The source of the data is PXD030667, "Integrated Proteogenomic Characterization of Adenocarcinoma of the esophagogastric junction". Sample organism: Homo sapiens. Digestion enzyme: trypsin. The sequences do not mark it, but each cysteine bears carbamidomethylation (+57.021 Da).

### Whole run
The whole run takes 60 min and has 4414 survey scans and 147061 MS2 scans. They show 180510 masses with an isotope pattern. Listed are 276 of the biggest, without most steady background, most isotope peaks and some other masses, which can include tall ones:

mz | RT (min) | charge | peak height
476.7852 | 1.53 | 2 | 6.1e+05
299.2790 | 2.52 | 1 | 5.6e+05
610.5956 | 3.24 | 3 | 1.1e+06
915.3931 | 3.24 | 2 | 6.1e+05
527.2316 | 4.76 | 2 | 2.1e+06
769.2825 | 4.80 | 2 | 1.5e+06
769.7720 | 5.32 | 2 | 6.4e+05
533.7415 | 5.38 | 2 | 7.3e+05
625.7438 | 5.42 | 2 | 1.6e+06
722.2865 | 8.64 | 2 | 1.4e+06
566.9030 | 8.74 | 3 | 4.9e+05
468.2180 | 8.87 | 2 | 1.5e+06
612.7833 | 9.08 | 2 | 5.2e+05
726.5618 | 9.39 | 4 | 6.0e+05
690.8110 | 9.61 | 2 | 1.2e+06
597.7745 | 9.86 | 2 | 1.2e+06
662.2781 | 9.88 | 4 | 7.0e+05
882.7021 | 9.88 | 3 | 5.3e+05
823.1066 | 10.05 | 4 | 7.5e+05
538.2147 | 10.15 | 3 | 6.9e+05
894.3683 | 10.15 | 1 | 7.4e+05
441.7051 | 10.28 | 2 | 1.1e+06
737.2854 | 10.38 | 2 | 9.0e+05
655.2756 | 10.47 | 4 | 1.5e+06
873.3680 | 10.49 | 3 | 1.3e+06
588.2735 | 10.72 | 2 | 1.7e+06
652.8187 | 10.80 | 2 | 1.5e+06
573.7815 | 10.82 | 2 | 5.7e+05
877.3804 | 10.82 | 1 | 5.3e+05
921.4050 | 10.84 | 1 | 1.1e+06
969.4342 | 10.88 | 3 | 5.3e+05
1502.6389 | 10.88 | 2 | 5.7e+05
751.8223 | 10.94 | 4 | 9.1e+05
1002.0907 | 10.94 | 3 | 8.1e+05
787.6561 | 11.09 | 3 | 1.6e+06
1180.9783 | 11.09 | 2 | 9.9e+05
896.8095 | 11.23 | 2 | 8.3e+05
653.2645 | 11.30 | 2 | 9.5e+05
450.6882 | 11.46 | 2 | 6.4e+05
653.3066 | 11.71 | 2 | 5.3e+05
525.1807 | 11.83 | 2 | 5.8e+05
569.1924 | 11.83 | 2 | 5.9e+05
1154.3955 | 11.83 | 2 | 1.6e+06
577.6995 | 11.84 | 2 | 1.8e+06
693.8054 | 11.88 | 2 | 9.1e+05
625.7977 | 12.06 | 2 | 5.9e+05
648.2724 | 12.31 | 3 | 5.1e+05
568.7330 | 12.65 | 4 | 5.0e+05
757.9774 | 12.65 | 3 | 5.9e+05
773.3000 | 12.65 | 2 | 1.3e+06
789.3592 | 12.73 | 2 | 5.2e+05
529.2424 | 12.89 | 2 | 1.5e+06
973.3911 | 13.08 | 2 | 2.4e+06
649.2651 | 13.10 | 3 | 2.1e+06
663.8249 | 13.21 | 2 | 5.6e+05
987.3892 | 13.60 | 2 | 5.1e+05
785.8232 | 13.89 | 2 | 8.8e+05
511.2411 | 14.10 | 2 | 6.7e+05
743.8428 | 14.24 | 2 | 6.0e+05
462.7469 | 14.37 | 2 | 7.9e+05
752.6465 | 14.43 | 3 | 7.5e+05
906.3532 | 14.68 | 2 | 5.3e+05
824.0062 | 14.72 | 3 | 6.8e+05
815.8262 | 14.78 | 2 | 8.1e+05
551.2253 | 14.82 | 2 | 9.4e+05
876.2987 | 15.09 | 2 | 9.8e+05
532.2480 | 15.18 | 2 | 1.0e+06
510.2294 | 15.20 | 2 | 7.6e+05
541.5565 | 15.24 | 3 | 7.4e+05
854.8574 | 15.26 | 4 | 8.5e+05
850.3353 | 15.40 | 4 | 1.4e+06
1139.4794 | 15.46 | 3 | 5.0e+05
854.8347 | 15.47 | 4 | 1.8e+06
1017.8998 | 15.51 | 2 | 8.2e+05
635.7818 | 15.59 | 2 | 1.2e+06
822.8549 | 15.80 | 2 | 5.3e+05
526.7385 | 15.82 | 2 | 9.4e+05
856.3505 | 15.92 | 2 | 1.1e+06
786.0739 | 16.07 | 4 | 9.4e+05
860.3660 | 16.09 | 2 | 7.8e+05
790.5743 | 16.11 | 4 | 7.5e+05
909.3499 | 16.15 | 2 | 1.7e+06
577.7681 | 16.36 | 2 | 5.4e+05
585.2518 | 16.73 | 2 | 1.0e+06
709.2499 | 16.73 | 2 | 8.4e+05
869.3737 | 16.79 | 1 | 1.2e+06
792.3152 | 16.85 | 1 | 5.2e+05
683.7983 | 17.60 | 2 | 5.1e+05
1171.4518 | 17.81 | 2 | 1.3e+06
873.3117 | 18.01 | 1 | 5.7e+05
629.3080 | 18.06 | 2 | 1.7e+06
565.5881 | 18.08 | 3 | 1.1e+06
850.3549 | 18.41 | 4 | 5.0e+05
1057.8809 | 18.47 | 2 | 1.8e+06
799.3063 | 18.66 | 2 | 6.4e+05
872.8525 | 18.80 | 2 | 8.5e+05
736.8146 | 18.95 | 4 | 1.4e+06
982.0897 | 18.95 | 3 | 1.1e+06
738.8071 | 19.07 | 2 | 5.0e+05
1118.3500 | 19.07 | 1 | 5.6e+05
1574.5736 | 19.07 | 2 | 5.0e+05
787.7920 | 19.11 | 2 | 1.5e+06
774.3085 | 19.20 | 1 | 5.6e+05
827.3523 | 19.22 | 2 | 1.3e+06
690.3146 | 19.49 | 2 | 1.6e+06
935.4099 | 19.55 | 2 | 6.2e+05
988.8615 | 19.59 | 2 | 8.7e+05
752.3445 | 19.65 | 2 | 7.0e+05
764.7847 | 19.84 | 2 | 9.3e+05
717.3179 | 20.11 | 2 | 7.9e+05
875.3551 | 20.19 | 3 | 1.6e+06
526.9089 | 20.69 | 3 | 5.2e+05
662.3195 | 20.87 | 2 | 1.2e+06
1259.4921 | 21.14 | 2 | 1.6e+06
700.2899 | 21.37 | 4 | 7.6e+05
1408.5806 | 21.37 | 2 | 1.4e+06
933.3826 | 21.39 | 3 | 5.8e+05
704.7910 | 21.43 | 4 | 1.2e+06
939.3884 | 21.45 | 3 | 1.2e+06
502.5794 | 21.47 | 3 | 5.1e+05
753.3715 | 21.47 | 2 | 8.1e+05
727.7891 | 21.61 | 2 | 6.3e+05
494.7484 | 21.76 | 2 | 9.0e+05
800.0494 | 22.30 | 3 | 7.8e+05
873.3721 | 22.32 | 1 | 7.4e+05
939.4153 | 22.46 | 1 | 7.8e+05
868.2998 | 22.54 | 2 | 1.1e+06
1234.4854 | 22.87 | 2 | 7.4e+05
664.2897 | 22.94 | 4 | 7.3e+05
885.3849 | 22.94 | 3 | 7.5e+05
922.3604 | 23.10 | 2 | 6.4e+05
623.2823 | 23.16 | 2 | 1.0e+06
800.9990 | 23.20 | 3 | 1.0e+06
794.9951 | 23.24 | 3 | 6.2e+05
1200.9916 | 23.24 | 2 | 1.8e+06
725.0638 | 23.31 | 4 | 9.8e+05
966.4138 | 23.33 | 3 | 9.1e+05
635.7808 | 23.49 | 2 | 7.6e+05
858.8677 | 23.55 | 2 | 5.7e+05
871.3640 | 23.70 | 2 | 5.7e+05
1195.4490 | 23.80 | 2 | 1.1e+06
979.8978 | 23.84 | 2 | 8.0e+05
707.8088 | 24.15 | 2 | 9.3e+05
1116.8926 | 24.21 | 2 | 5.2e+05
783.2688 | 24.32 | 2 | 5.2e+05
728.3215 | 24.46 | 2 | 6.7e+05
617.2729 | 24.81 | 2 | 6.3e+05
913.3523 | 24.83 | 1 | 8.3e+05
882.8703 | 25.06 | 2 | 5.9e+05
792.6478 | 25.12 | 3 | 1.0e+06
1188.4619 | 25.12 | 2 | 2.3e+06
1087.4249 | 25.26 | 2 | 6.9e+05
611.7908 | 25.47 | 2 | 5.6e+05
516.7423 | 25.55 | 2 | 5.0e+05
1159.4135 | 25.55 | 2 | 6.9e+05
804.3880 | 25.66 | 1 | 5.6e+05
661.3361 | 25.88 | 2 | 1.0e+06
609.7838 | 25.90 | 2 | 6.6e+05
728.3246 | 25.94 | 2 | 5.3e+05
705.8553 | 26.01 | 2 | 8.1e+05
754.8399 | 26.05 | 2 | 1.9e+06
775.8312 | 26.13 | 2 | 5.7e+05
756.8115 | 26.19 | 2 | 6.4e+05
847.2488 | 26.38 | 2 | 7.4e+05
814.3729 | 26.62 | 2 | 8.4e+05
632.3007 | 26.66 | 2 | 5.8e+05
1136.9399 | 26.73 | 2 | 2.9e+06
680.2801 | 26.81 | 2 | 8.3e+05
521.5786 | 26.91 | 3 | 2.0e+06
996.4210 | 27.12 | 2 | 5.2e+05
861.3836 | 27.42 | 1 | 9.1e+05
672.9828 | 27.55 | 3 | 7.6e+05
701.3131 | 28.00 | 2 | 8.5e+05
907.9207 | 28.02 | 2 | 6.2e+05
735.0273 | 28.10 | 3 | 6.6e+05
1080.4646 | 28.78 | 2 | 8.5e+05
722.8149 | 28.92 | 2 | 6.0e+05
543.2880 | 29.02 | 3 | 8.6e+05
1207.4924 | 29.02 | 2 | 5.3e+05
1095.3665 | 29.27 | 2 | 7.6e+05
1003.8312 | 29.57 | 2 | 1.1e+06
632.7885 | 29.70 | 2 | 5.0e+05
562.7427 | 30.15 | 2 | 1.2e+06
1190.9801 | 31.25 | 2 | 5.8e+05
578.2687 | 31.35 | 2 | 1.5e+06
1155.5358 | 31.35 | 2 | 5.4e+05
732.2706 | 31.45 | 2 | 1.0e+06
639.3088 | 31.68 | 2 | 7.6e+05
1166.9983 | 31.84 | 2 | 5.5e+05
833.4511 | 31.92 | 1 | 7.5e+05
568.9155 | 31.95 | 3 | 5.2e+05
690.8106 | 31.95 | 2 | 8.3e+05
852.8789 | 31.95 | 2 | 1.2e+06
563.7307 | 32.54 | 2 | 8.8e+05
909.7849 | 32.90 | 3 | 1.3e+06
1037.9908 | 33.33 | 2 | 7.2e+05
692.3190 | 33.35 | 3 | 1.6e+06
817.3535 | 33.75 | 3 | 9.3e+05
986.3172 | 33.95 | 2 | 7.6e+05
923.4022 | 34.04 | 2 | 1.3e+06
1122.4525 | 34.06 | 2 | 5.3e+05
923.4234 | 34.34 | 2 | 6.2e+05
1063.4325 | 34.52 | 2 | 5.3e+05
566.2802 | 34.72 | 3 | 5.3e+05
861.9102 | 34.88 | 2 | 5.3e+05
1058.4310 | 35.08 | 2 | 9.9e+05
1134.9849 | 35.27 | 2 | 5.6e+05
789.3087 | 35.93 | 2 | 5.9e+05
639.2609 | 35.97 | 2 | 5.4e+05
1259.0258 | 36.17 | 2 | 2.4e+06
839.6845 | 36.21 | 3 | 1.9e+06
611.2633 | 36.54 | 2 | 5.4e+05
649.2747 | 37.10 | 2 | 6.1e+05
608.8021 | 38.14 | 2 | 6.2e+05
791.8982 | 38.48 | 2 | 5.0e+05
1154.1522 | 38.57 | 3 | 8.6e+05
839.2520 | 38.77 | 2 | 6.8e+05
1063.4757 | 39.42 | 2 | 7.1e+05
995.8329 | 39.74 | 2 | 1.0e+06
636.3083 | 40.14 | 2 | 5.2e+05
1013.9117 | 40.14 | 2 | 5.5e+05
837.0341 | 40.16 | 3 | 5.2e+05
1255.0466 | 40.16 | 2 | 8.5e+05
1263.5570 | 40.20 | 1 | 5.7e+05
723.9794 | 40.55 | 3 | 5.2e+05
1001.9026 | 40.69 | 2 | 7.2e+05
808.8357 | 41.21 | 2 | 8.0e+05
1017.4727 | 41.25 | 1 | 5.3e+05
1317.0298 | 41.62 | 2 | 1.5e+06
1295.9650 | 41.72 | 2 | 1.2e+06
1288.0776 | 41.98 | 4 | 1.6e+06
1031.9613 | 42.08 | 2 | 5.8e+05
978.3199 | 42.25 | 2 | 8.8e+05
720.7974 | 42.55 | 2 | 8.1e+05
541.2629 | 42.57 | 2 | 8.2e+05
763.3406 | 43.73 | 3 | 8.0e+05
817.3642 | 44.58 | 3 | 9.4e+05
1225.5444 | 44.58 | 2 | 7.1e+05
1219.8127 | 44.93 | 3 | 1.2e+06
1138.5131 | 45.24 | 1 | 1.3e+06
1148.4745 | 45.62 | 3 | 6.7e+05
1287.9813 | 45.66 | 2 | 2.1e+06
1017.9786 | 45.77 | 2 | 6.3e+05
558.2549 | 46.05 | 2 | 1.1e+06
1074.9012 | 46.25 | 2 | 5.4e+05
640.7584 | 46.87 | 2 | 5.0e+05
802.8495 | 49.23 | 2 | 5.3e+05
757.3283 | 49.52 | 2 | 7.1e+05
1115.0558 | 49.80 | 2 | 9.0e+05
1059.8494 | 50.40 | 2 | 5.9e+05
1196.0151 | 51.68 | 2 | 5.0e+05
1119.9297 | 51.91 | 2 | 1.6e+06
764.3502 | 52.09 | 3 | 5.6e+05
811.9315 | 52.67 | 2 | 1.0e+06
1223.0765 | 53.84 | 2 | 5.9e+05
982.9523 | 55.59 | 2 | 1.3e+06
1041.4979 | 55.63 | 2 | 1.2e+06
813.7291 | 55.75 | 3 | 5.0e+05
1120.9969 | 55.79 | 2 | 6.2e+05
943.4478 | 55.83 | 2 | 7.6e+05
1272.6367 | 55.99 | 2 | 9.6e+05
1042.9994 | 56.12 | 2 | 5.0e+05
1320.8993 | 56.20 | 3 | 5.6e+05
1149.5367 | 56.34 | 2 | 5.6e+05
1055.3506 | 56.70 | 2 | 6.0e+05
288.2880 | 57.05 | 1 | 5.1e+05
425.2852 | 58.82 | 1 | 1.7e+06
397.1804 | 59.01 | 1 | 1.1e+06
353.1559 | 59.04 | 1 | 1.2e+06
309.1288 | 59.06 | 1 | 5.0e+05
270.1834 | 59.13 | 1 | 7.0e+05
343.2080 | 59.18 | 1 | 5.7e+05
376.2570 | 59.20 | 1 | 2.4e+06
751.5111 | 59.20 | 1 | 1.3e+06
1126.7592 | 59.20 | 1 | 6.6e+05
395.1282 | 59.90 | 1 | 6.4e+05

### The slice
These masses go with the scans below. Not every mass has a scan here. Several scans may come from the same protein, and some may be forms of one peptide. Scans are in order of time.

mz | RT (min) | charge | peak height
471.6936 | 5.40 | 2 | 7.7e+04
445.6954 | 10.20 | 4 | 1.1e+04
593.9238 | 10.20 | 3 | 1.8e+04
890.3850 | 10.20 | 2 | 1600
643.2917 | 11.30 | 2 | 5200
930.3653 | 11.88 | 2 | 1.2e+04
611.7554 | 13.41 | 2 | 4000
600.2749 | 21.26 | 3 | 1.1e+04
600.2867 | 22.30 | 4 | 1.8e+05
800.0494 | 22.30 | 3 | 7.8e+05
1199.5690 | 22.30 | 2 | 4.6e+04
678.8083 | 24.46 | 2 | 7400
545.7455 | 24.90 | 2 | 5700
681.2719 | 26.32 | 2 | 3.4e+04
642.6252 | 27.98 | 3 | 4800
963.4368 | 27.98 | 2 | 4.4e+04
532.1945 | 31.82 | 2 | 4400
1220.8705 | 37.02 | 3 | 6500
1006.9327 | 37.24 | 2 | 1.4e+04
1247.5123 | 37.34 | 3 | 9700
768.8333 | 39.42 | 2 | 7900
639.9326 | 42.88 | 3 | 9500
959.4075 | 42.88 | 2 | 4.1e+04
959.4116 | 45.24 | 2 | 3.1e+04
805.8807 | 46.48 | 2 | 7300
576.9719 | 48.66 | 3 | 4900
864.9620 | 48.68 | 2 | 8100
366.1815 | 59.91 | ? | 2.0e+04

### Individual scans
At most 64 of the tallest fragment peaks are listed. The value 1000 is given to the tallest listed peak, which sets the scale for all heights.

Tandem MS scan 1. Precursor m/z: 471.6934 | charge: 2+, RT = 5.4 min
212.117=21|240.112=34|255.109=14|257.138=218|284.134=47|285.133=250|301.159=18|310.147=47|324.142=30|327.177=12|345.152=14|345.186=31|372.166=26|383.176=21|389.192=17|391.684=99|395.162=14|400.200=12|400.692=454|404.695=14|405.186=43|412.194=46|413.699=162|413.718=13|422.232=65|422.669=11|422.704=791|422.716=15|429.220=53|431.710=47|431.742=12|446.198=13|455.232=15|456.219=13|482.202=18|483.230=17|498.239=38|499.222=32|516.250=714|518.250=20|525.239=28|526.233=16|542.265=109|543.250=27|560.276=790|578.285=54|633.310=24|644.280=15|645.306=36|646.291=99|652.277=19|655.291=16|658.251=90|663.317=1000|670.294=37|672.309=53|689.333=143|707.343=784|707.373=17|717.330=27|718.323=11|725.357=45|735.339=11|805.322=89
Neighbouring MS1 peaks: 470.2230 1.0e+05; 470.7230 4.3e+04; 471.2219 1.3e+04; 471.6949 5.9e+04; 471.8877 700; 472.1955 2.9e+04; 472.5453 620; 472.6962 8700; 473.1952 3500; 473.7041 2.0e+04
Fragment ions:
  257.138 a2
  285.133 b2
  345.186 y3-H3PO4
  372.166 b3
  422.704 precursor-H3PO4++
  560.276 y5-H3PO4
  658.251 y5
  670.294 b6-H3PO4
  707.343 y6-H3PO4
  805.322 y6
Putative IDs:
1. HFSQTS(+79.97)R, 50%
2. HFSQT(+79.97)SR, 40%
3. HFS(+79.97)QTSR, 5%
Positional isomers that this scan does not fully resolve.
Source protein: Serine-protein kinase ATM (ATM, Q13315)

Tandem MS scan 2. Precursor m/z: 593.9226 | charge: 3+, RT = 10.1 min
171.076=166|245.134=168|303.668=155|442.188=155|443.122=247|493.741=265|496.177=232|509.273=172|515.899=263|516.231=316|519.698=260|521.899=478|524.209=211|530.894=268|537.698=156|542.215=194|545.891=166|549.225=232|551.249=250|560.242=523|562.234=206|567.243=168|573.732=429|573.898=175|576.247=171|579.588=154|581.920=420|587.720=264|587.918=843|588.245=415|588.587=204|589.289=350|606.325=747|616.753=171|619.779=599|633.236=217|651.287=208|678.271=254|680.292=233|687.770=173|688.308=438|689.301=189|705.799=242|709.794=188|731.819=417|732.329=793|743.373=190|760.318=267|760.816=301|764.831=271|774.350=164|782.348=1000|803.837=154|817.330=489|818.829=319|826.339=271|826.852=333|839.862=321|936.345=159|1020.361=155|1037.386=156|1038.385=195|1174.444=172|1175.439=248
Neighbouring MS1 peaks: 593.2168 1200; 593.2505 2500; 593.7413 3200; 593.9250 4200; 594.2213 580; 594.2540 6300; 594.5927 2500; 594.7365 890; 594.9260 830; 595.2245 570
Fragment ions:
  303.668 y5++
  493.741 y8++
  496.177 HDQD internal
  509.273 y4
  521.899 y13+++
  524.209 b5-H2O
  542.215 b5
  551.249 y9++
  560.242 y14+++
  587.720 b10++
  587.918 precursor-H2O+++
  588.245 precursor-NH3+++
  589.289 y5-NH3
  606.325 y5
  619.779 y10++
  678.271 b12-NH3++
  688.308 y11++
  731.819 y12++
  743.373 y6
  760.318 b13++
  760.816 b13++ iso1
  782.348 y13++
  817.330 b14++
  839.862 y14++
  1020.361 b9-NH3
  1037.386 b9
  1038.385 b9 iso1
  1174.444 b10
  1175.439 b10 iso1
Putative IDs:
1. TDTSHHDQDHPTFNK, 99%
Source protein: Alpha-1-antitrypsin (SERPINA1, P01009)

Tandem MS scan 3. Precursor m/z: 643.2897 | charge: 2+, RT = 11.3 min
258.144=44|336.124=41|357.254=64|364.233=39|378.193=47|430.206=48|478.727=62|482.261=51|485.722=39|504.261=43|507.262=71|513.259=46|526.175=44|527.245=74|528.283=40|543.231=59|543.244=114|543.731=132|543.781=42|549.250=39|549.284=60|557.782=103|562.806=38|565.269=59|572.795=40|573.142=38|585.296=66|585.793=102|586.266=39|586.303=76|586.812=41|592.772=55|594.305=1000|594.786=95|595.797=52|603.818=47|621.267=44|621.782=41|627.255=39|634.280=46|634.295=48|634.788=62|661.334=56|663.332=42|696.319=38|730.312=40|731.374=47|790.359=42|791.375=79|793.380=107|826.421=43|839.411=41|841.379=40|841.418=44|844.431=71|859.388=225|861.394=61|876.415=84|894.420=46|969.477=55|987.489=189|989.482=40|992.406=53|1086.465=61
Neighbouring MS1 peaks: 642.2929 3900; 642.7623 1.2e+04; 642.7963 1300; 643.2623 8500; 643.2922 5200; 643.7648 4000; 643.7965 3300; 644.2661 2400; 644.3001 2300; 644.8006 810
Fragment ions:
  430.206 y7-H3PO4++
  543.231 y8++
  543.781 y9-H3PO4++
  592.772 y9++
  594.305 precursor-H3PO4++
  634.295 precursor-H2O++
  634.788 precursor-NH3++
  661.334 y5
  790.359 y6
  793.380 b7-H3PO4
  859.388 y7-H3PO4
  894.420 b8-H3PO4
  987.489 y8-H3PO4
  992.406 b8
Putative IDs:
1. TVKS(+79.97)EHETFK, 99%
Source protein: Signal-induced proliferation-associated 1-like protein 2 (SIPA1L2, Q9P2F8)

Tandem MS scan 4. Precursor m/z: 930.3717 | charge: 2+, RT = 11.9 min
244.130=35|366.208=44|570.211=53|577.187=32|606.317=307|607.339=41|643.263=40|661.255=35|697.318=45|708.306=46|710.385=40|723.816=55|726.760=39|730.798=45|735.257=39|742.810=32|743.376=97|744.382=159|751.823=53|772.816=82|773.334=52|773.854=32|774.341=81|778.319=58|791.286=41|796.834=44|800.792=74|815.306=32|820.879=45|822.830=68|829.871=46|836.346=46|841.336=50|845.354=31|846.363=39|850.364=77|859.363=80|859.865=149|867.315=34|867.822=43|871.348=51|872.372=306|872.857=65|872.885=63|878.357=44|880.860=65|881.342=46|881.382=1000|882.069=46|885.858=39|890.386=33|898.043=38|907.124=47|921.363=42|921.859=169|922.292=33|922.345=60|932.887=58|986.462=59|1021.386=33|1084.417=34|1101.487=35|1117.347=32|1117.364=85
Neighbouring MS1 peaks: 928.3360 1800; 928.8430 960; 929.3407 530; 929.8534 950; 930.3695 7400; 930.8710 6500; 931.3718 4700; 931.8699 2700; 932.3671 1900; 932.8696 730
Against scan 2, this peptide measures about 79.98 Da heavier. Shared peaks include scan 2's y5 and y6. Moved by the same mass: scan 2's b9 to 1117.364.
Fragment ions:
  244.130 y2-NH3
  606.317 y5
  661.255 b6-H3PO4
  726.760 b12++
  743.376 y6
  773.334 y13-H3PO4++
  791.286 b13-H2O++
  881.382 precursor-H3PO4++
  921.363 precursor-H2O++
  921.859 precursor-NH3++
  986.462 y8
  1101.487 y9
  1117.364 b9
Putative IDs:
1. TDTS(+79.97)HHDQDHPTFNK, 55%
2. T(+79.97)DTSHHDQDHPTFNK, 20%
3. TDT(+79.97)SHHDQDHPTFNK, 10%
Positional isomers that this scan does not fully resolve.
Source protein: Alpha-1-antitrypsin (SERPINA1, P01009)

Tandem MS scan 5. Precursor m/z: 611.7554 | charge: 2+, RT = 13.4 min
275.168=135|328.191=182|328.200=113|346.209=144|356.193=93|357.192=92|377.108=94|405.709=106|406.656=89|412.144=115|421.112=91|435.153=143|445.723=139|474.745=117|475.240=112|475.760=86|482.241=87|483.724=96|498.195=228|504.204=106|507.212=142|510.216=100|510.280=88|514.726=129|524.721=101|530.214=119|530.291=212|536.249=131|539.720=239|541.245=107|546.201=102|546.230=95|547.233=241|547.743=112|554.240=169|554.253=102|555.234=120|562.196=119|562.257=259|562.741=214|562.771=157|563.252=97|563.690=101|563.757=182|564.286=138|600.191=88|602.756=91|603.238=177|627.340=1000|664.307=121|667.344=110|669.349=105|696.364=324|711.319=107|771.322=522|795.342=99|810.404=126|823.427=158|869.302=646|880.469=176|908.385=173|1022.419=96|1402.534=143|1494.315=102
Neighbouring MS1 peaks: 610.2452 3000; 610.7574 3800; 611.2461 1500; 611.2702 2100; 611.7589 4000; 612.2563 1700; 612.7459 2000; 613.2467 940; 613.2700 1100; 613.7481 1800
Fragment ions:
  275.168 y2
  346.209 y3
  405.709 y8-H3PO4++
  412.144 b4-NH3
  498.195 b5-H3PO4
  530.291 y5
  547.233 y10++
  562.771 precursor-H3PO4++
  602.756 precursor-H2O++
  603.238 precursor-NH3++
  627.340 y6
  696.364 y7-H3PO4
  810.404 y8-H3PO4
  908.385 y8
  1022.419 y9
Putative IDs:
1. (+42.01)-SANNS(+79.97)PPSAQK, 99%
Source protein: Serine/threonine-protein kinase D3 (PRKD3, O94806)

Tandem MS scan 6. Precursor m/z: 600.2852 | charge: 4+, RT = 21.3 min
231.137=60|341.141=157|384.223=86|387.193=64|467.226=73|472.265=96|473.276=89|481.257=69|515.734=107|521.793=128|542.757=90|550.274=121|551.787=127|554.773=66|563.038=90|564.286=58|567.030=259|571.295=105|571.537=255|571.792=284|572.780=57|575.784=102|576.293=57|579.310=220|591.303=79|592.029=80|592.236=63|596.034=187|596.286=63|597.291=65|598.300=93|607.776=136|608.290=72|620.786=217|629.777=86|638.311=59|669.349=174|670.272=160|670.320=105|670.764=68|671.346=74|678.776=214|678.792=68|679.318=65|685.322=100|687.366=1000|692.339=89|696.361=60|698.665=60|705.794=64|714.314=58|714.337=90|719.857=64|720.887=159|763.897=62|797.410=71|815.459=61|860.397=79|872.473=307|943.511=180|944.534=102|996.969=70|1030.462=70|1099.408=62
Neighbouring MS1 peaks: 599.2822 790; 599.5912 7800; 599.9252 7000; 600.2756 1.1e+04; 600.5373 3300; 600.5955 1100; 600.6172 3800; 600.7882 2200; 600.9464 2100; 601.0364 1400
Fragment ions:
  231.137 y2-NH3
  472.265 y9++
  473.276 b4
  515.734 b9-H3PO4++
  521.793 y10++
  579.310 y11++
  596.034 precursor-NH3++++
  596.286 precursor-NH3++++ iso1
  669.349 y6-H2O
  670.272 b11-NH3++
  678.776 b11++
  679.318 b12-H3PO4++
  685.322 y18+++
  687.366 y6
  714.337 y19+++
  720.887 y14-H3PO4++
  815.459 y7
  860.397 b7
  872.473 y8
  943.511 y9
  1030.462 b9-H3PO4
Putative IDs:
1. KESKEEETS(+79.97)IDVAGKPNEVTK, 60%
2. KESKEEET(+79.97)SIDVAGKPNEVTK, 40%
Positional isomers that this scan does not fully resolve.
Source protein: Monocarboxylate transporter 1 (SLC16A1, P53985)

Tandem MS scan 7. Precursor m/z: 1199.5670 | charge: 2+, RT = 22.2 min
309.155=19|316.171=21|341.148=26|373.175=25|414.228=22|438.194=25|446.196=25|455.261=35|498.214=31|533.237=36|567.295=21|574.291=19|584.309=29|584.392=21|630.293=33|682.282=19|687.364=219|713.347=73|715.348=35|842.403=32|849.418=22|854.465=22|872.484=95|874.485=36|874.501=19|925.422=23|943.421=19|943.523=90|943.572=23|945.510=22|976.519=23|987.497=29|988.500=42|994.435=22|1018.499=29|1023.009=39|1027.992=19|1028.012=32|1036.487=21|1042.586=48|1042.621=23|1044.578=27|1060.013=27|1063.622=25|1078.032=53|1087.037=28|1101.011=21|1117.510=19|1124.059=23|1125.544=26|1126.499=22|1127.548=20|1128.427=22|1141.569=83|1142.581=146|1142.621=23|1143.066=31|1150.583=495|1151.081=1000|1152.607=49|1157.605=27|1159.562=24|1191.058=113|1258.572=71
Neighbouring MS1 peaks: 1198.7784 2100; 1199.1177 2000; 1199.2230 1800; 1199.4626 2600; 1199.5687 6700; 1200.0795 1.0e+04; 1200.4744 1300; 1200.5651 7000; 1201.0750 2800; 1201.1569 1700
Fragment ions:
  455.261 b4-H3PO4
  584.309 b5-H3PO4
  682.282 b5
  687.364 y6
  713.347 b6-H3PO4
  842.403 b7-H3PO4
  854.465 y8-H2O
  872.484 y8
  943.421 b8-H3PO4
  943.523 y9
  987.497 y18++
  1042.586 y10
  1117.510 b20-H2O++
  1126.499 b20++
  1128.427 b9
  1150.583 precursor-H3PO4++
  1151.081 precursor-H3PO4++ iso1
  1157.605 y11
  1191.058 precursor-NH3++
  1258.572 b11-H3PO4
Putative IDs:
1. KES(+79.97)KEEETSIDVAGKPNEVTK, 95%
Source protein: Monocarboxylate transporter 1 (SLC16A1, P53985)

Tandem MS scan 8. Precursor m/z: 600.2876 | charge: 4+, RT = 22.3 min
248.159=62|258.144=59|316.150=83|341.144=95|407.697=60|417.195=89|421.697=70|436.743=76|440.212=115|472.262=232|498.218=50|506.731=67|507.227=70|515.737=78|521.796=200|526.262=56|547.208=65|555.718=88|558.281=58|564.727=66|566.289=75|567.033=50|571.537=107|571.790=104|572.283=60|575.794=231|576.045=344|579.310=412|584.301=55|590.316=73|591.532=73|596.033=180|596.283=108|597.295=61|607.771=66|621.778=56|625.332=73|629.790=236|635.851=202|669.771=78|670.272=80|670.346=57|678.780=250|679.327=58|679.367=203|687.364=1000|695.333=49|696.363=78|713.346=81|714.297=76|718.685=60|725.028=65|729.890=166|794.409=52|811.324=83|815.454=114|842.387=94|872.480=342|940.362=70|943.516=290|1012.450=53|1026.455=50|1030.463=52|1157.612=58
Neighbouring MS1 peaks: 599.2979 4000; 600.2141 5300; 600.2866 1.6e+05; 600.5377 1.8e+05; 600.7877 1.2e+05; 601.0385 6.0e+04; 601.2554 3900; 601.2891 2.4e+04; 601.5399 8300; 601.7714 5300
Same neutral mass as scan 7, in a different charge state and at about the same time. The peaks in common include that scan's y6, y8, y9 and y11.
Fragment ions:
  248.159 y2
  258.144 b2
  316.150 SID internal
  341.144 PNE internal
  417.195 TSID internal
  421.697 b7-H3PO4++
  436.743 y8++
  440.212 PNEV internal
  472.262 y9++
  515.737 b9-H3PO4++
  521.796 y10++
  555.718 b9-H2O++
  564.727 b9++
  572.283 b10-H3PO4++
  575.794 precursor-H3PO4++++
  576.045 precursor-H3PO4++++ iso1
  579.310 y11++
  584.301 b5-H3PO4
  590.316 y5
  596.033 precursor-NH3++++
  596.283 precursor-NH3++++ iso1
  629.790 b11-H3PO4++
  635.851 y12++
  669.771 b11-H2O++
  670.272 b11-NH3++
  678.780 b11++
  679.327 b12-H3PO4++
  679.367 y13++
  687.364 y6
  713.346 b6-H3PO4
  729.890 y14++
  794.409 y15++
  811.324 b6
  815.454 y7
  842.387 b7-H3PO4
  872.480 y8
  940.362 b7
  943.516 y9
  1026.455 b18++
  1030.463 b9-H3PO4
  1157.612 y11
Putative IDs:
1. KES(+79.97)KEEETSIDVAGKPNEVTK, 99%
Source protein: Monocarboxylate transporter 1 (SLC16A1, P53985)

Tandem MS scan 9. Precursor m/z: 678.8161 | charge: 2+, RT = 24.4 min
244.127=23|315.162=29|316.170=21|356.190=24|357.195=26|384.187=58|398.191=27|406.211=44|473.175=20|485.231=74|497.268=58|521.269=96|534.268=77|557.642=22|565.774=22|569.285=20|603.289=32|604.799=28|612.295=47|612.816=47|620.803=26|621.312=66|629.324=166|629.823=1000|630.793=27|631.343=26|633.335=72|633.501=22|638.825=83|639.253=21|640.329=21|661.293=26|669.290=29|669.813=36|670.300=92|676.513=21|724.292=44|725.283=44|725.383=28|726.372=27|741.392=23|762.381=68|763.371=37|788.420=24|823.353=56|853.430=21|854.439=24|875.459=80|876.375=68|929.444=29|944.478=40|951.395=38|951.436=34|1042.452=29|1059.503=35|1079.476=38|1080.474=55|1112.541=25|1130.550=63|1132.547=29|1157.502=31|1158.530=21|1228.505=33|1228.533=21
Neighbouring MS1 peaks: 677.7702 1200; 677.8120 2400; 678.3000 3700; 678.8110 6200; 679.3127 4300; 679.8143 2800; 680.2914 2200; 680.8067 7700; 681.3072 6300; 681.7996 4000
Fragment ions:
  315.162 b3
  356.190 VQQ internal
  384.187 b4-H3PO4
  406.211 y3
  497.268 b5-H3PO4
  534.268 y4
  565.774 y10-H3PO4++
  629.823 precursor-H3PO4++
  633.335 y5
  669.813 precursor-H2O++
  670.300 precursor-NH3++
  724.292 b6
  725.383 b7-H3PO4
  762.381 y6
  823.353 b7
  853.430 b8-H3PO4
  875.459 y7
  944.478 y8-H3PO4
  951.436 b8
  1042.452 y8
  1059.503 y9-H3PO4
  1079.476 b9
  1112.541 b10-H3PO4
  1130.550 y10-H3PO4
  1157.502 y9
  1228.533 y10
Putative IDs:
1. KADS(+79.97)LEVQQMK, 99%
Source protein: Merlin (NF2, P35240)

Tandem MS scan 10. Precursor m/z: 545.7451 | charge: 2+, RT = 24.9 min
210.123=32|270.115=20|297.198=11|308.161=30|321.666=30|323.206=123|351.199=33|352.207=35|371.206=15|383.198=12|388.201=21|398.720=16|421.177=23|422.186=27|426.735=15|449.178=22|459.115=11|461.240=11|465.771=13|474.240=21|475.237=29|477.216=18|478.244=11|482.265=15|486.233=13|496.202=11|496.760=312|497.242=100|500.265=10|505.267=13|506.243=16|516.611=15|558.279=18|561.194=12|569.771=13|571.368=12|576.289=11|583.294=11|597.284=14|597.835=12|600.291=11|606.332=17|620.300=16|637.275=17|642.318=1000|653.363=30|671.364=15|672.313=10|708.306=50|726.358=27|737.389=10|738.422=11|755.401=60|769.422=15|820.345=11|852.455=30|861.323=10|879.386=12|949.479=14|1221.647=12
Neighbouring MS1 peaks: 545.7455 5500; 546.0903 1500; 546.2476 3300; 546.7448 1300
Fragment ions:
  321.666 y6++
  351.199 b4-H3PO4
  426.735 y8++
  449.178 b4
  461.240 y9-H3PO4++
  496.760 precursor-H3PO4++
  642.318 y6
  737.389 y7-H2O
  755.401 y7
  852.455 y8
Putative IDs:
1. AS(+79.97)PIPGTPDR, 90%
Source protein: Signal-induced proliferation-associated 1-like protein 2 (SIPA1L2, Q9P2F8)

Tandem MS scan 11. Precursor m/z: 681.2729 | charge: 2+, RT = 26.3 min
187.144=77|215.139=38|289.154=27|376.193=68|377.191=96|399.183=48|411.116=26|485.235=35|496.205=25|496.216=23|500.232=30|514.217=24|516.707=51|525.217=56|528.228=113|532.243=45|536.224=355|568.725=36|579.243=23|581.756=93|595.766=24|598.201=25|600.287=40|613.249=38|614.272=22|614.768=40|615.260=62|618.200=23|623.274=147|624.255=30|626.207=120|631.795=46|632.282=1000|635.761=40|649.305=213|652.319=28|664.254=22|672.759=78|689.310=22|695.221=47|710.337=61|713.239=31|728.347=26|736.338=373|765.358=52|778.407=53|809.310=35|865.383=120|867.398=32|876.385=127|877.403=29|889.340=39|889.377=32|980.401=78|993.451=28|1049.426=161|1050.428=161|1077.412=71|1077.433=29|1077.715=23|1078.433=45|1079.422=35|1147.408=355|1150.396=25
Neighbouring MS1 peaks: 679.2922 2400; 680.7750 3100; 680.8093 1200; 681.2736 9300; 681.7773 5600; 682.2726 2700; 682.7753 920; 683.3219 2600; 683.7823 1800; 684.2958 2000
Fragment ions:
  187.144 a2
  215.139 b2
  376.193 y3
  399.183 b4-H3PO4
  525.217 y9-H3PO4++
  528.228 b5-H3PO4
  536.224 y4
  581.756 y10-H3PO4++
  615.260 b6-H3PO4
  626.207 b5
  632.282 precursor-H3PO4++
  649.305 y5
  672.759 precursor-NH3++
  695.221 b6-H2O
  713.239 b6
  728.347 b7-H3PO4
  736.338 y6
  865.383 y7
  980.401 y8
  1049.426 y9-H3PO4
  1050.428 y9-H3PO4 iso1
  1147.408 y9
Putative IDs:
1. TLS(+79.97)DESICSNR, 99%
Source protein: Signal-induced proliferation-associated 1-like protein 2 (SIPA1L2, Q9P2F8)

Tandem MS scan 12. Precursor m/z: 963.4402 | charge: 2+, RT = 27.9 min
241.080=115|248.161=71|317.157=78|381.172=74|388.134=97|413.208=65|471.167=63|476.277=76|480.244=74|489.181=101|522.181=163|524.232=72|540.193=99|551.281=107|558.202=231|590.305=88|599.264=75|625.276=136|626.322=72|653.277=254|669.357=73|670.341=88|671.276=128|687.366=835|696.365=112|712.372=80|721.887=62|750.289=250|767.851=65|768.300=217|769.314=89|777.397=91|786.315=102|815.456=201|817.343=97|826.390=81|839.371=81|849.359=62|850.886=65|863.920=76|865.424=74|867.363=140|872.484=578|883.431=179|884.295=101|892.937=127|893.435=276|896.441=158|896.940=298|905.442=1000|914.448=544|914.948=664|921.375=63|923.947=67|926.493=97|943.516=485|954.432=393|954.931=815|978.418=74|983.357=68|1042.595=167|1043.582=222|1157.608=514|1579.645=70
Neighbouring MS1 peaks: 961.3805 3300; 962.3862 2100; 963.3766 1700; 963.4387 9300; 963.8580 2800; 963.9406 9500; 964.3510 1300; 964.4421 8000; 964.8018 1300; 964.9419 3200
Compared with scan 7, this peptide measures about 472.25 Da lighter. Shared peaks include that scan's y6, y8, y9, y10 and y11.
Fragment ions:
  241.080 b2-H2O
  248.161 y2
  388.134 b3
  471.167 b4-H2O
  476.277 y4
  489.181 b4
  558.202 b5-H3PO4
  590.305 y5
  669.357 y6-H2O
  670.341 y6-NH3
  671.276 b6-H3PO4
  687.366 y6
  786.315 b7-H3PO4
  815.456 y7
  872.484 y8
  884.295 b7
  914.448 precursor-H3PO4++
  914.948 precursor-H3PO4++ iso1
  926.493 y9-NH3
  943.516 y9
  954.432 precursor-H2O++
  954.931 precursor-NH3++
  983.357 b8
  1042.595 y10
  1157.608 y11
  1579.645 b14
Putative IDs:
1. EEETS(+79.97)IDVAGKPNEVTK, 95%
Source protein: Monocarboxylate transporter 1 (SLC16A1, P53985)

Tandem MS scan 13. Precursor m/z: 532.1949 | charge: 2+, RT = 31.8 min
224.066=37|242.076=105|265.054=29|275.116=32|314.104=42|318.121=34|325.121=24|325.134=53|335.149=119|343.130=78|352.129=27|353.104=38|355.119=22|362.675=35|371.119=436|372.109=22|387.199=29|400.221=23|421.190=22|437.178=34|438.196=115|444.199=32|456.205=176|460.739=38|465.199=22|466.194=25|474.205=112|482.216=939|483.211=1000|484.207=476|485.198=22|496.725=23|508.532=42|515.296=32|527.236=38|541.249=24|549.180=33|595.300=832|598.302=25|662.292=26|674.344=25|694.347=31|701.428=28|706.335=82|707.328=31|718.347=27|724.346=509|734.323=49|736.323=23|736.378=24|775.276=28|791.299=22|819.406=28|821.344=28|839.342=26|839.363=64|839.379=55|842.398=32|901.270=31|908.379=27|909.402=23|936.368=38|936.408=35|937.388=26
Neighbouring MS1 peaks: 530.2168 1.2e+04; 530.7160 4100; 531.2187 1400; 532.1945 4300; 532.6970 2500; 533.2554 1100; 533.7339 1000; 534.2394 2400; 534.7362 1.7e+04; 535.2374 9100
Fragment ions:
  242.076 b3-H3PO4
  318.121 y2-NH3
  335.149 y2
  362.675 y5++
  371.119 b4-H3PO4
  421.190 IFC internal
  482.216 y3
  483.211 precursor-H3PO4++
  484.207 b5-H3PO4
  595.300 y4
  706.335 y5-H2O
  724.346 y5
  791.299 b7-H3PO4
Putative IDs:
1. GS(+79.97)DEIFCR, 99%
Source protein: Rap guanine nucleotide exchange factor-like 1 (RAPGEFL1, Q9UHV5)

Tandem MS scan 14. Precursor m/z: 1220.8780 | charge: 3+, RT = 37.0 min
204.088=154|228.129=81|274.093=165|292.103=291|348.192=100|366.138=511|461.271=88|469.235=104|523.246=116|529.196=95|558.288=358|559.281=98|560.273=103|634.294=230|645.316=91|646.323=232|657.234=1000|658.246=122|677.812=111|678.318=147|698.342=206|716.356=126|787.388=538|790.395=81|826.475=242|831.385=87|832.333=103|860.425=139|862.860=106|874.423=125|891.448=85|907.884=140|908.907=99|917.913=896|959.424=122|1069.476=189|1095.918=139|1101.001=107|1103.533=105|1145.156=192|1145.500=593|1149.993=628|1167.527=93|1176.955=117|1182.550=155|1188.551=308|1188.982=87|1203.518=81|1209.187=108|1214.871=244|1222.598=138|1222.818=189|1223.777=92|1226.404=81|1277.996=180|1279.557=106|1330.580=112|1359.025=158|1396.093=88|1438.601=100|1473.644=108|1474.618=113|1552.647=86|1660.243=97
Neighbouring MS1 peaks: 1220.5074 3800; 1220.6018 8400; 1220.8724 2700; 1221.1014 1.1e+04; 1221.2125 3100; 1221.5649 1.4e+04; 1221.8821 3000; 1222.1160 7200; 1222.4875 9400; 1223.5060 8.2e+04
Fragment ions:
  348.192 y3
  461.271 y4
  469.235 b5-H2O
  558.288 b6
  559.281 y5-NH3
  634.294 y11++
  645.316 b7
  677.812 y12++
  678.318 y12++ iso1
  698.342 b8-H2O
  716.356 b8
  787.388 b9
  874.423 b10
  907.884 y16++
  1101.001 y21-H3PO4++
  1103.533 b12
  1149.993 y21++
  1214.871 precursor-H2O+++
  1279.557 y23++
Putative IDs:
1. NITTGASAASQTQMPTGQTGNCESPLGS(+79.97)KEDLNSK, 75%
2. NITTGASAASQTQMPTGQTGNCES(+79.97)PLGSKEDLNSK, 15%
Positional isomers that this scan does not fully resolve.
Source protein: Signal-induced proliferation-associated 1-like protein 2 (SIPA1L2, Q9P2F8)

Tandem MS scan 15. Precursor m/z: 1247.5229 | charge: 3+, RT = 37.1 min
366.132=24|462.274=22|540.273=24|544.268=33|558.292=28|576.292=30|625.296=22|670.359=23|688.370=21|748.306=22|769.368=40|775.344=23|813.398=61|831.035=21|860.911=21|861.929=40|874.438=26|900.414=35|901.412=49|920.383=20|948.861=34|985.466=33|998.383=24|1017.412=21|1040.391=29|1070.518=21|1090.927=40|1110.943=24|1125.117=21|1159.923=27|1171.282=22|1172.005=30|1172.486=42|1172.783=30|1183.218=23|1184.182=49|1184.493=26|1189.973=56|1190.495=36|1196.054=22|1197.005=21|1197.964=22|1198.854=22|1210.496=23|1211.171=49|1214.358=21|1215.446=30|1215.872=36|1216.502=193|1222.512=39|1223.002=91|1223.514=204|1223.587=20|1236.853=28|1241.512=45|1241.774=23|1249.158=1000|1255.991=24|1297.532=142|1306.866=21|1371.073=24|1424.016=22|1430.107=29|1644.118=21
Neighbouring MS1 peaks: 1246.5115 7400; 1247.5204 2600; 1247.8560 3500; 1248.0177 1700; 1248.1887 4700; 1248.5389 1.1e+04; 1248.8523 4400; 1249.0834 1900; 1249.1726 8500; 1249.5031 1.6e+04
Fragment ions:
  540.273 b6-H2O
  558.292 b6
  576.292 y5
  625.296 y11-H2O++
  769.368 b9-H2O
  874.438 b10
  985.466 b11-NH3
  998.383 y17++
  1090.927 y19++
  1189.973 y21++
  1241.512 precursor-H2O+++
Putative IDs:
1. NITTGASAASQTQMPTGQTGNCES(+79.97)PLGS(+79.97)KEDLNSK, 35%
2. NITTGASAASQTQMPTGQTGNCES(+79.97)PLGSKEDLNS(+79.97)K, 10%
3. NITTGASAASQTQMPTGQT(+79.97)GNCES(+79.97)PLGSKEDLNSK, 5%
Positional isomers that this scan does not fully resolve.
Source protein: Signal-induced proliferation-associated 1-like protein 2 (SIPA1L2, Q9P2F8), if the peptide is right

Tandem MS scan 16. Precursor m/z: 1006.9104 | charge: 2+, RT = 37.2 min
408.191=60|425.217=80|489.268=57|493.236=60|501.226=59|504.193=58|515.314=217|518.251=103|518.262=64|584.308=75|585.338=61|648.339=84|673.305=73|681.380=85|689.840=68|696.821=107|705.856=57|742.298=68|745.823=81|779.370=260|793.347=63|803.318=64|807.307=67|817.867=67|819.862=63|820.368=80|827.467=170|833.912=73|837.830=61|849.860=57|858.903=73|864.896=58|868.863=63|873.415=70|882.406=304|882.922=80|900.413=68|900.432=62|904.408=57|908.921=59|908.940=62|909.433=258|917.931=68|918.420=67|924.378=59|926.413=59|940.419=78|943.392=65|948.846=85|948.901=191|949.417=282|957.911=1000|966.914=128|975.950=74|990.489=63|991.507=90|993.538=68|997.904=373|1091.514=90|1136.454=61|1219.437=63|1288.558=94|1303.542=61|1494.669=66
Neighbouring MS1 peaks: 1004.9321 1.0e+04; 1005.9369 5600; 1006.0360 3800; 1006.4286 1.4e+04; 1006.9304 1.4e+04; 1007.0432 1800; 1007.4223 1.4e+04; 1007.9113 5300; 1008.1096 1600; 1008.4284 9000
Fragment ions:
  515.314 y5
  681.380 y7-H3PO4
  696.821 y13-H3PO4++
  745.823 y13++
  779.370 y7
  803.318 y14++
  819.862 y15-H3PO4++
  820.368 y15-H3PO4++ iso1
  868.863 y15++
  957.911 precursor-H3PO4++
  997.904 precursor-H2O++
  1136.454 b10-H3PO4
  1288.558 y11
Putative IDs:
1. EFMDTTGERS(+79.97)PS(+79.97)PLTGK, 85%
Source protein: Signal-induced proliferation-associated 1-like protein 2 (SIPA1L2, Q9P2F8)

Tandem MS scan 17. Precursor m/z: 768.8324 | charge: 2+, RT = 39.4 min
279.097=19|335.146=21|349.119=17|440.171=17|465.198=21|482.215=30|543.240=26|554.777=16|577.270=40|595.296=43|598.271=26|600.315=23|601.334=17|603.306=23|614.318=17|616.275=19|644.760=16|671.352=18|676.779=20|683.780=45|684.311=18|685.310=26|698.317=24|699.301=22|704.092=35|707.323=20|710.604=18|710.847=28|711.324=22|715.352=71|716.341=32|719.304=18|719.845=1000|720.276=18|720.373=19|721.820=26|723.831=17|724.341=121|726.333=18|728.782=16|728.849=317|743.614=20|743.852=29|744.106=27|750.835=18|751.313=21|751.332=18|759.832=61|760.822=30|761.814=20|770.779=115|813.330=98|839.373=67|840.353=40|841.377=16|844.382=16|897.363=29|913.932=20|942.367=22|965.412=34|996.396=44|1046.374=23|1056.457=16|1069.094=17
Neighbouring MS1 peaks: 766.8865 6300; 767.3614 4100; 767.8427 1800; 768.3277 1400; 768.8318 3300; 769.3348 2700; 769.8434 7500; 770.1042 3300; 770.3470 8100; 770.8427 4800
Compared with scan 13, this peptide measures about 473.28 Da heavier. Recurring here: that scan's y2, y3, y4 and y5.
Fragment ions:
  335.146 y2
  465.198 y3-NH3
  482.215 y3
  595.296 y4
  600.315 b6-H3PO4
  683.780 y10++
  707.323 y5-NH3
  715.352 b7-H3PO4
  719.304 y11++
  719.845 precursor-H3PO4++
  724.341 y5
  759.832 precursor-H2O++
  813.330 b7
  839.373 y6
  844.382 b8-H3PO4
  942.367 b8
  965.412 y8-H3PO4
  1046.374 y8-NH3
Putative IDs:
1. VAFRGS(+79.97)DEIFCR, 99%
Source protein: Rap guanine nucleotide exchange factor-like 1 (RAPGEFL1, Q9UHV5)

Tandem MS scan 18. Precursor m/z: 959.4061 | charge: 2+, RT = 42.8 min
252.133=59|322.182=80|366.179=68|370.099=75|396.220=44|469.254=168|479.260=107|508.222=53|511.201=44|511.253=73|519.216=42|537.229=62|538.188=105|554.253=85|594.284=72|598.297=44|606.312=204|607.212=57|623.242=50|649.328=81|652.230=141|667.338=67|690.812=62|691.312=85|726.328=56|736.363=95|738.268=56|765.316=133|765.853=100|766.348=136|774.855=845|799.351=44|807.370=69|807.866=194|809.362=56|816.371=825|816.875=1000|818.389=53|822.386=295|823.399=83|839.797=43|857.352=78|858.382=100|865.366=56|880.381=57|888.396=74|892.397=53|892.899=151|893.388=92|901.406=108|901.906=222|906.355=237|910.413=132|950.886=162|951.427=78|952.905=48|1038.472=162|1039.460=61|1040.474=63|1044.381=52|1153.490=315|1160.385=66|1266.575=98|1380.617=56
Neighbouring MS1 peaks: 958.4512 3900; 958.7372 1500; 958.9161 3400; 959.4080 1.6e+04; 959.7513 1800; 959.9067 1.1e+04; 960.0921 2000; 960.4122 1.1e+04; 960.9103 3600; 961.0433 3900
Fragment ions:
  322.182 y2
  370.099 b3
  396.220 PANL internal
  469.254 y3
  511.253 PANLD internal
  538.188 b5
  554.253 b6-H3PO4
  606.312 y4
  652.230 b6
  667.338 b7-H3PO4
  690.812 y11++
  691.312 y11++ iso1
  726.328 y12++
  765.316 b7
  765.853 y13-H2O++
  766.348 y13-NH3++
  774.855 y13++
  816.371 y14-H3PO4++
  816.875 y14-H3PO4++ iso1
  822.386 y6
  865.366 y14++
  910.413 precursor-H3PO4++
  950.886 precursor-NH3++
  951.427 y7
  1153.490 y9
  1266.575 y10
  1380.617 y11
Putative IDs:
1. STT(+79.97)PANLDSESEHFFR, 98%
Source protein: Serine-protein kinase ATM (ATM, Q13315)

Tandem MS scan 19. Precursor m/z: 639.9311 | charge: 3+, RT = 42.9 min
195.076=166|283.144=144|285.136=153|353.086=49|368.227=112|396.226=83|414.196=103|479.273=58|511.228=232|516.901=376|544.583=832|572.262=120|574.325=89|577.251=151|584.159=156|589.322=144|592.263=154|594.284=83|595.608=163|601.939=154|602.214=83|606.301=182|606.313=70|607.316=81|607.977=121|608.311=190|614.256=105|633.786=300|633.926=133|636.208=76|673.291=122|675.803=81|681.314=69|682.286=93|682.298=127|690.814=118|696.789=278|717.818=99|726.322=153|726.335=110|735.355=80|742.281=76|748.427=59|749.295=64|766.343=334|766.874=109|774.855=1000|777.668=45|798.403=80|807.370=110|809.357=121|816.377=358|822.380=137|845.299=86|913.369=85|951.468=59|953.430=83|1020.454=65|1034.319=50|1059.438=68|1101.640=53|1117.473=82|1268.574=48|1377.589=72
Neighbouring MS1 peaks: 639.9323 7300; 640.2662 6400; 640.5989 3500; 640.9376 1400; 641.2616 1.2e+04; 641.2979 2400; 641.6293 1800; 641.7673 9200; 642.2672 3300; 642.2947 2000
The same neutral mass as scan 18, in a different charge state and at about the same time. Recurring here: that scan's y4, y6, y11++, y12++ and y13++.
Fragment ions:
  396.226 PANL internal
  414.196 ANLD internal
  511.228 y8-NH3++
  577.251 y9++
  606.313 y4
  633.786 y10++
  633.926 precursor-H2O+++
  682.298 y11-NH3++
  690.814 y11++
  717.818 y12-NH3++
  726.335 y12++
  735.355 y5
  766.343 y13-NH3++
  774.855 y13++
  816.377 y14-H3PO4++
  822.380 y6
  1020.454 y8-H2O
Putative IDs:
1. STT(+79.97)PANLDSESEHFFR, 90%
2. S(+79.97)TTPANLDSESEHFFR, 10%
Positional isomers that this scan does not fully resolve.
Source protein: Serine-protein kinase ATM (ATM, Q13315)

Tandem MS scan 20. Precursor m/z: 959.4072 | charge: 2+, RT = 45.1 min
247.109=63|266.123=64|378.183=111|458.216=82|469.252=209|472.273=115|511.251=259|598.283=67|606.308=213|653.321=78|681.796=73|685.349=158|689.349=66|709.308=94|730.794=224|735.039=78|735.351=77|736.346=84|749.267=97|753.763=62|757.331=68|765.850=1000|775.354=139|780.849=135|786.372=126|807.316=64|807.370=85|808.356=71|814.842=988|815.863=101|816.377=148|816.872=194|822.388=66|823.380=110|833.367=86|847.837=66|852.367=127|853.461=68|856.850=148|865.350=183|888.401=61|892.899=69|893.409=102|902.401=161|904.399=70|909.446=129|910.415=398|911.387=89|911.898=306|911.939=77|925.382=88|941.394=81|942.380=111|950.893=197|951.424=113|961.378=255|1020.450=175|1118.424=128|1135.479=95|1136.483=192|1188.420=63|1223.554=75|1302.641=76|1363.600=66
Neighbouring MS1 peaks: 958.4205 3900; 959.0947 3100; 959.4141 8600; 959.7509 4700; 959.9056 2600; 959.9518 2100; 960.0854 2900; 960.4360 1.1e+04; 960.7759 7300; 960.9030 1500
The same precursor as scan 18, but 2 min later. A modification may sit on another residue here, which would move the fragments between the two sites. Shared peaks include that scan's y3, y4, y6, y7 and y14++.
Fragment ions:
  458.216 b5
  469.252 y3
  606.308 y4
  681.796 y11-H3PO4++
  685.349 b7
  730.794 y11++
  735.351 y5
  765.850 y13-H3PO4++
  814.842 y13++
  816.377 y14-H3PO4++
  816.872 y14-H3PO4++ iso1
  822.388 y6
  856.850 y14-NH3++
  865.350 y14++
  910.415 precursor-H3PO4++
  950.893 precursor-NH3++
  951.424 y7
  1020.450 y8-H3PO4
  1118.424 y8
  1135.479 y9-H3PO4
Putative IDs:
1. STTPANLDS(+79.97)ESEHFFR, 98%
Source protein: Serine-protein kinase ATM (ATM, Q13315)

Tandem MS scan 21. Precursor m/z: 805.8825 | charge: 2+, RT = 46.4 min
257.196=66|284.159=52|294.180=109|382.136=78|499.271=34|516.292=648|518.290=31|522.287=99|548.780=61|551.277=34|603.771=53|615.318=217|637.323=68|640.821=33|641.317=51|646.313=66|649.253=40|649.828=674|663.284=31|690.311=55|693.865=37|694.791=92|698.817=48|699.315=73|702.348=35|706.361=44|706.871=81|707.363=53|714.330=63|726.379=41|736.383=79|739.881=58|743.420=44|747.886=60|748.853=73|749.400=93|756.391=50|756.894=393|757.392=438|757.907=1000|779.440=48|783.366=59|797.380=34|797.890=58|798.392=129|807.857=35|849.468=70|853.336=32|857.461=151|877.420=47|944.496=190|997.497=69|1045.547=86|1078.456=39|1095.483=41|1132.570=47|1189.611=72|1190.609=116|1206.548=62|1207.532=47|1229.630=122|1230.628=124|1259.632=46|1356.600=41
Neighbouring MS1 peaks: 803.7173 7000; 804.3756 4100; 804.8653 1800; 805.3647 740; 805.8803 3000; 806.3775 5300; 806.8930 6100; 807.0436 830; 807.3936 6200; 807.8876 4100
Fragment ions:
  284.159 b3-H3PO4
  382.136 b3
  499.271 y4-NH3
  516.292 y4
  615.318 y11++
  649.253 b6-H2O
  649.828 y12-H3PO4++
  690.311 y12-NH3++
  698.817 y12++
  699.315 y12++ iso1
  743.420 y6
  756.894 precursor-H3PO4++
  757.392 precursor-H3PO4++ iso1
  857.461 y7
  944.496 y8
  997.497 b10-H3PO4
  1045.547 y9
  1078.456 b10-NH3
  1132.570 y10
  1229.630 y11
  1230.628 y11 iso1
Putative IDs:
1. TIS(+79.97)PSTSNNIPLMR, 99%
Source protein: Serine/threonine-protein kinase D3 (PRKD3, O94806) (or a close relative)

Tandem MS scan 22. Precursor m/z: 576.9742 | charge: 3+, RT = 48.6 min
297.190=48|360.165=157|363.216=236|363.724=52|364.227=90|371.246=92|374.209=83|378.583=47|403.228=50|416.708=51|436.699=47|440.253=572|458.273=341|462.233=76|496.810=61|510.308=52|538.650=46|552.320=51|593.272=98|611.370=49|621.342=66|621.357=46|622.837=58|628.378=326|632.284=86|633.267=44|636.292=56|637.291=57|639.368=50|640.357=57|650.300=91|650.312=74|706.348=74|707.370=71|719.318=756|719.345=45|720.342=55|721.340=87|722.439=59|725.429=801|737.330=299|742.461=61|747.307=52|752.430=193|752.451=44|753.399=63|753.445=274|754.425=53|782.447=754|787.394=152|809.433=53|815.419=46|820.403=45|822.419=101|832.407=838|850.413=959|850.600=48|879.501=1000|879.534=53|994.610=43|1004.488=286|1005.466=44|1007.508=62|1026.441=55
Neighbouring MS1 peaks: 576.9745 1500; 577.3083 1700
Fragment ions:
  360.165 b6-H2O++
  363.216 y7++
  416.708 b7-H2O++
  440.253 y9++
  458.273 y4
  552.320 b5-H3PO4
  628.378 y6
  632.284 b5-H2O
  633.267 b5-NH3
  650.300 b5
  719.318 b6-H2O
  725.429 y7
  737.330 b6
  782.447 y8
  822.419 a7
  832.407 b7-H2O
  850.413 b7
  879.501 y9
  1004.488 b9
Putative IDs:
1. RLS(+79.97)NVSLPGPGLSVPR, 99%
Source protein: Serine/threonine-protein kinase D3 (PRKD3, O94806)

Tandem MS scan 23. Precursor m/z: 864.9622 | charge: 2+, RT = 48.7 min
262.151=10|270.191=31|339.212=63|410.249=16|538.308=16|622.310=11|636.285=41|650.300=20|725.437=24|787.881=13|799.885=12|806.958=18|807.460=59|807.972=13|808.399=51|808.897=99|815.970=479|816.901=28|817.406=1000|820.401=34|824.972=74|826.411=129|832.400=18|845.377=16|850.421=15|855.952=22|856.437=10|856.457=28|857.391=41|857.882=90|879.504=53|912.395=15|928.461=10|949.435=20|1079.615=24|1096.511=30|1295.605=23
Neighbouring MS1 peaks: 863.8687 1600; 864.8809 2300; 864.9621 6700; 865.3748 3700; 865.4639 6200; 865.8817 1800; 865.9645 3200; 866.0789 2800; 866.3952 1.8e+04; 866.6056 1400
Same neutral mass as scan 22, in a different charge state and at about the same time. Recurring here: that scan's b5, b7, y7 and y9.
Fragment ions:
  270.191 b2
  339.212 b3-H3PO4
  622.310 a5
  650.300 b5
  725.437 y7
  815.970 precursor-H3PO4++
  832.400 b7-H2O
  850.421 b7
  855.952 precursor-H2O++
  856.457 precursor-NH3++
  879.504 y9
  1079.615 y11
Putative IDs:
1. RLS(+79.97)NVSLPGPGLSVPR, 80%
Source protein: Serine/threonine-protein kinase D3 (PRKD3, O94806), if the peptide is right

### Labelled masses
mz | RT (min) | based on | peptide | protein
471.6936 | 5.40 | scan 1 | HFSQTS(+79.97)R (site uncertain) | ATM
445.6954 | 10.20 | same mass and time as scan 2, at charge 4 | TDTSHHDQDHPTFNK | SERPINA1
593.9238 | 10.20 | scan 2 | TDTSHHDQDHPTFNK | SERPINA1
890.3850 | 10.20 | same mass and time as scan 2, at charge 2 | TDTSHHDQDHPTFNK | SERPINA1
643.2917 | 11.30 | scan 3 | TVKS(+79.97)EHETFK | SIPA1L2
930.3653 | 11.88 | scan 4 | TDTS(+79.97)HHDQDHPTFNK (site uncertain) | SERPINA1
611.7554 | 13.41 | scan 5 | (+42.01)-SANNS(+79.97)PPSAQK | PRKD3
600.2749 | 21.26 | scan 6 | KESKEEETS(+79.97)IDVAGKPNEVTK (site uncertain) | SLC16A1
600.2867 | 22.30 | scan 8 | KES(+79.97)KEEETSIDVAGKPNEVTK | SLC16A1
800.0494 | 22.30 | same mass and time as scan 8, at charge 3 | KES(+79.97)KEEETSIDVAGKPNEVTK | SLC16A1
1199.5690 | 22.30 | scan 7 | KES(+79.97)KEEETSIDVAGKPNEVTK | SLC16A1
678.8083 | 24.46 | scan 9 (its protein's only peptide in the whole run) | KADS(+79.97)LEVQQMK | NF2 (rests on one peptide)
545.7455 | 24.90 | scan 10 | AS(+79.97)PIPGTPDR | SIPA1L2
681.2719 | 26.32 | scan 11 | TLS(+79.97)DESICSNR | SIPA1L2
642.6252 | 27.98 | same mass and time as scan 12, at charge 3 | EEETS(+79.97)IDVAGKPNEVTK | SLC16A1
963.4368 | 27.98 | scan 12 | EEETS(+79.97)IDVAGKPNEVTK | SLC16A1
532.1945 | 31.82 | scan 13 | GS(+79.97)DEIFCR | RAPGEFL1
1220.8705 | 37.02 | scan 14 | NITTGASAASQTQMPTGQTGNCESPLGS(+79.97)KEDLNSK (site uncertain) | SIPA1L2
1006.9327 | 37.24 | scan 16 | EFMDTTGERS(+79.97)PS(+79.97)PLTGK | SIPA1L2
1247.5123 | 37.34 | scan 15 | NITTGASAASQTQMPTGQTGNCES(+79.97)PLGS(+79.97)KEDLNSK (only a guess) | SIPA1L2, if the peptide is right
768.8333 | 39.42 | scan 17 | VAFRGS(+79.97)DEIFCR | RAPGEFL1
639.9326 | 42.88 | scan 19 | STT(+79.97)PANLDSESEHFFR (site uncertain) | ATM
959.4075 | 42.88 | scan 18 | STT(+79.97)PANLDSESEHFFR | ATM
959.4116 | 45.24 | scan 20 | STTPANLDS(+79.97)ESEHFFR | ATM
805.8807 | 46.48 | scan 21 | TIS(+79.97)PSTSNNIPLMR | PRKD3 (or a close relative)
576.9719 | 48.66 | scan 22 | RLS(+79.97)NVSLPGPGLSVPR | PRKD3
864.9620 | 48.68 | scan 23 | RLS(+79.97)NVSLPGPGLSVPR (uncertain) | PRKD3, if the peptide is right
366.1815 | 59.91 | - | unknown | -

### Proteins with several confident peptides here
- Scans 1, 18, 19 and 20: 2 peptides of Serine-protein kinase ATM (ATM, Q13315). These scans cover residues 1876-1898 of its 3056 residues.
- Scans 3, 10, 11, 14 and 16: 5 peptides of Signal-induced proliferation-associated 1-like protein 2 (SIPA1L2, Q9P2F8). These scans cover residues 297-306, 356-390, 1080-1089, 1486-1496 and 1641-1657 of its 1722 residues. Scan 15 may belong here too.
- Scans 5, 21 and 22: 3 peptides of Serine/threonine-protein kinase D3 (PRKD3, O94806). These scans cover residues 2-12, 211-226 and 389-402 of its 890 residues. 1 of the peptides could also come from a close relative. Scan 23 may belong here too.
- Scans 6, 7, 8 and 12: 2 peptides of Monocarboxylate transporter 1 (SLC16A1, P53985). These scans cover residues 459-479 of its 500 residues.
- Scans 13 and 17: 2 peptides of Rap guanine nucleotide exchange factor-like 1 (RAPGEFL1, Q9UHV5). These scans cover residues 308-319 of its 662 residues.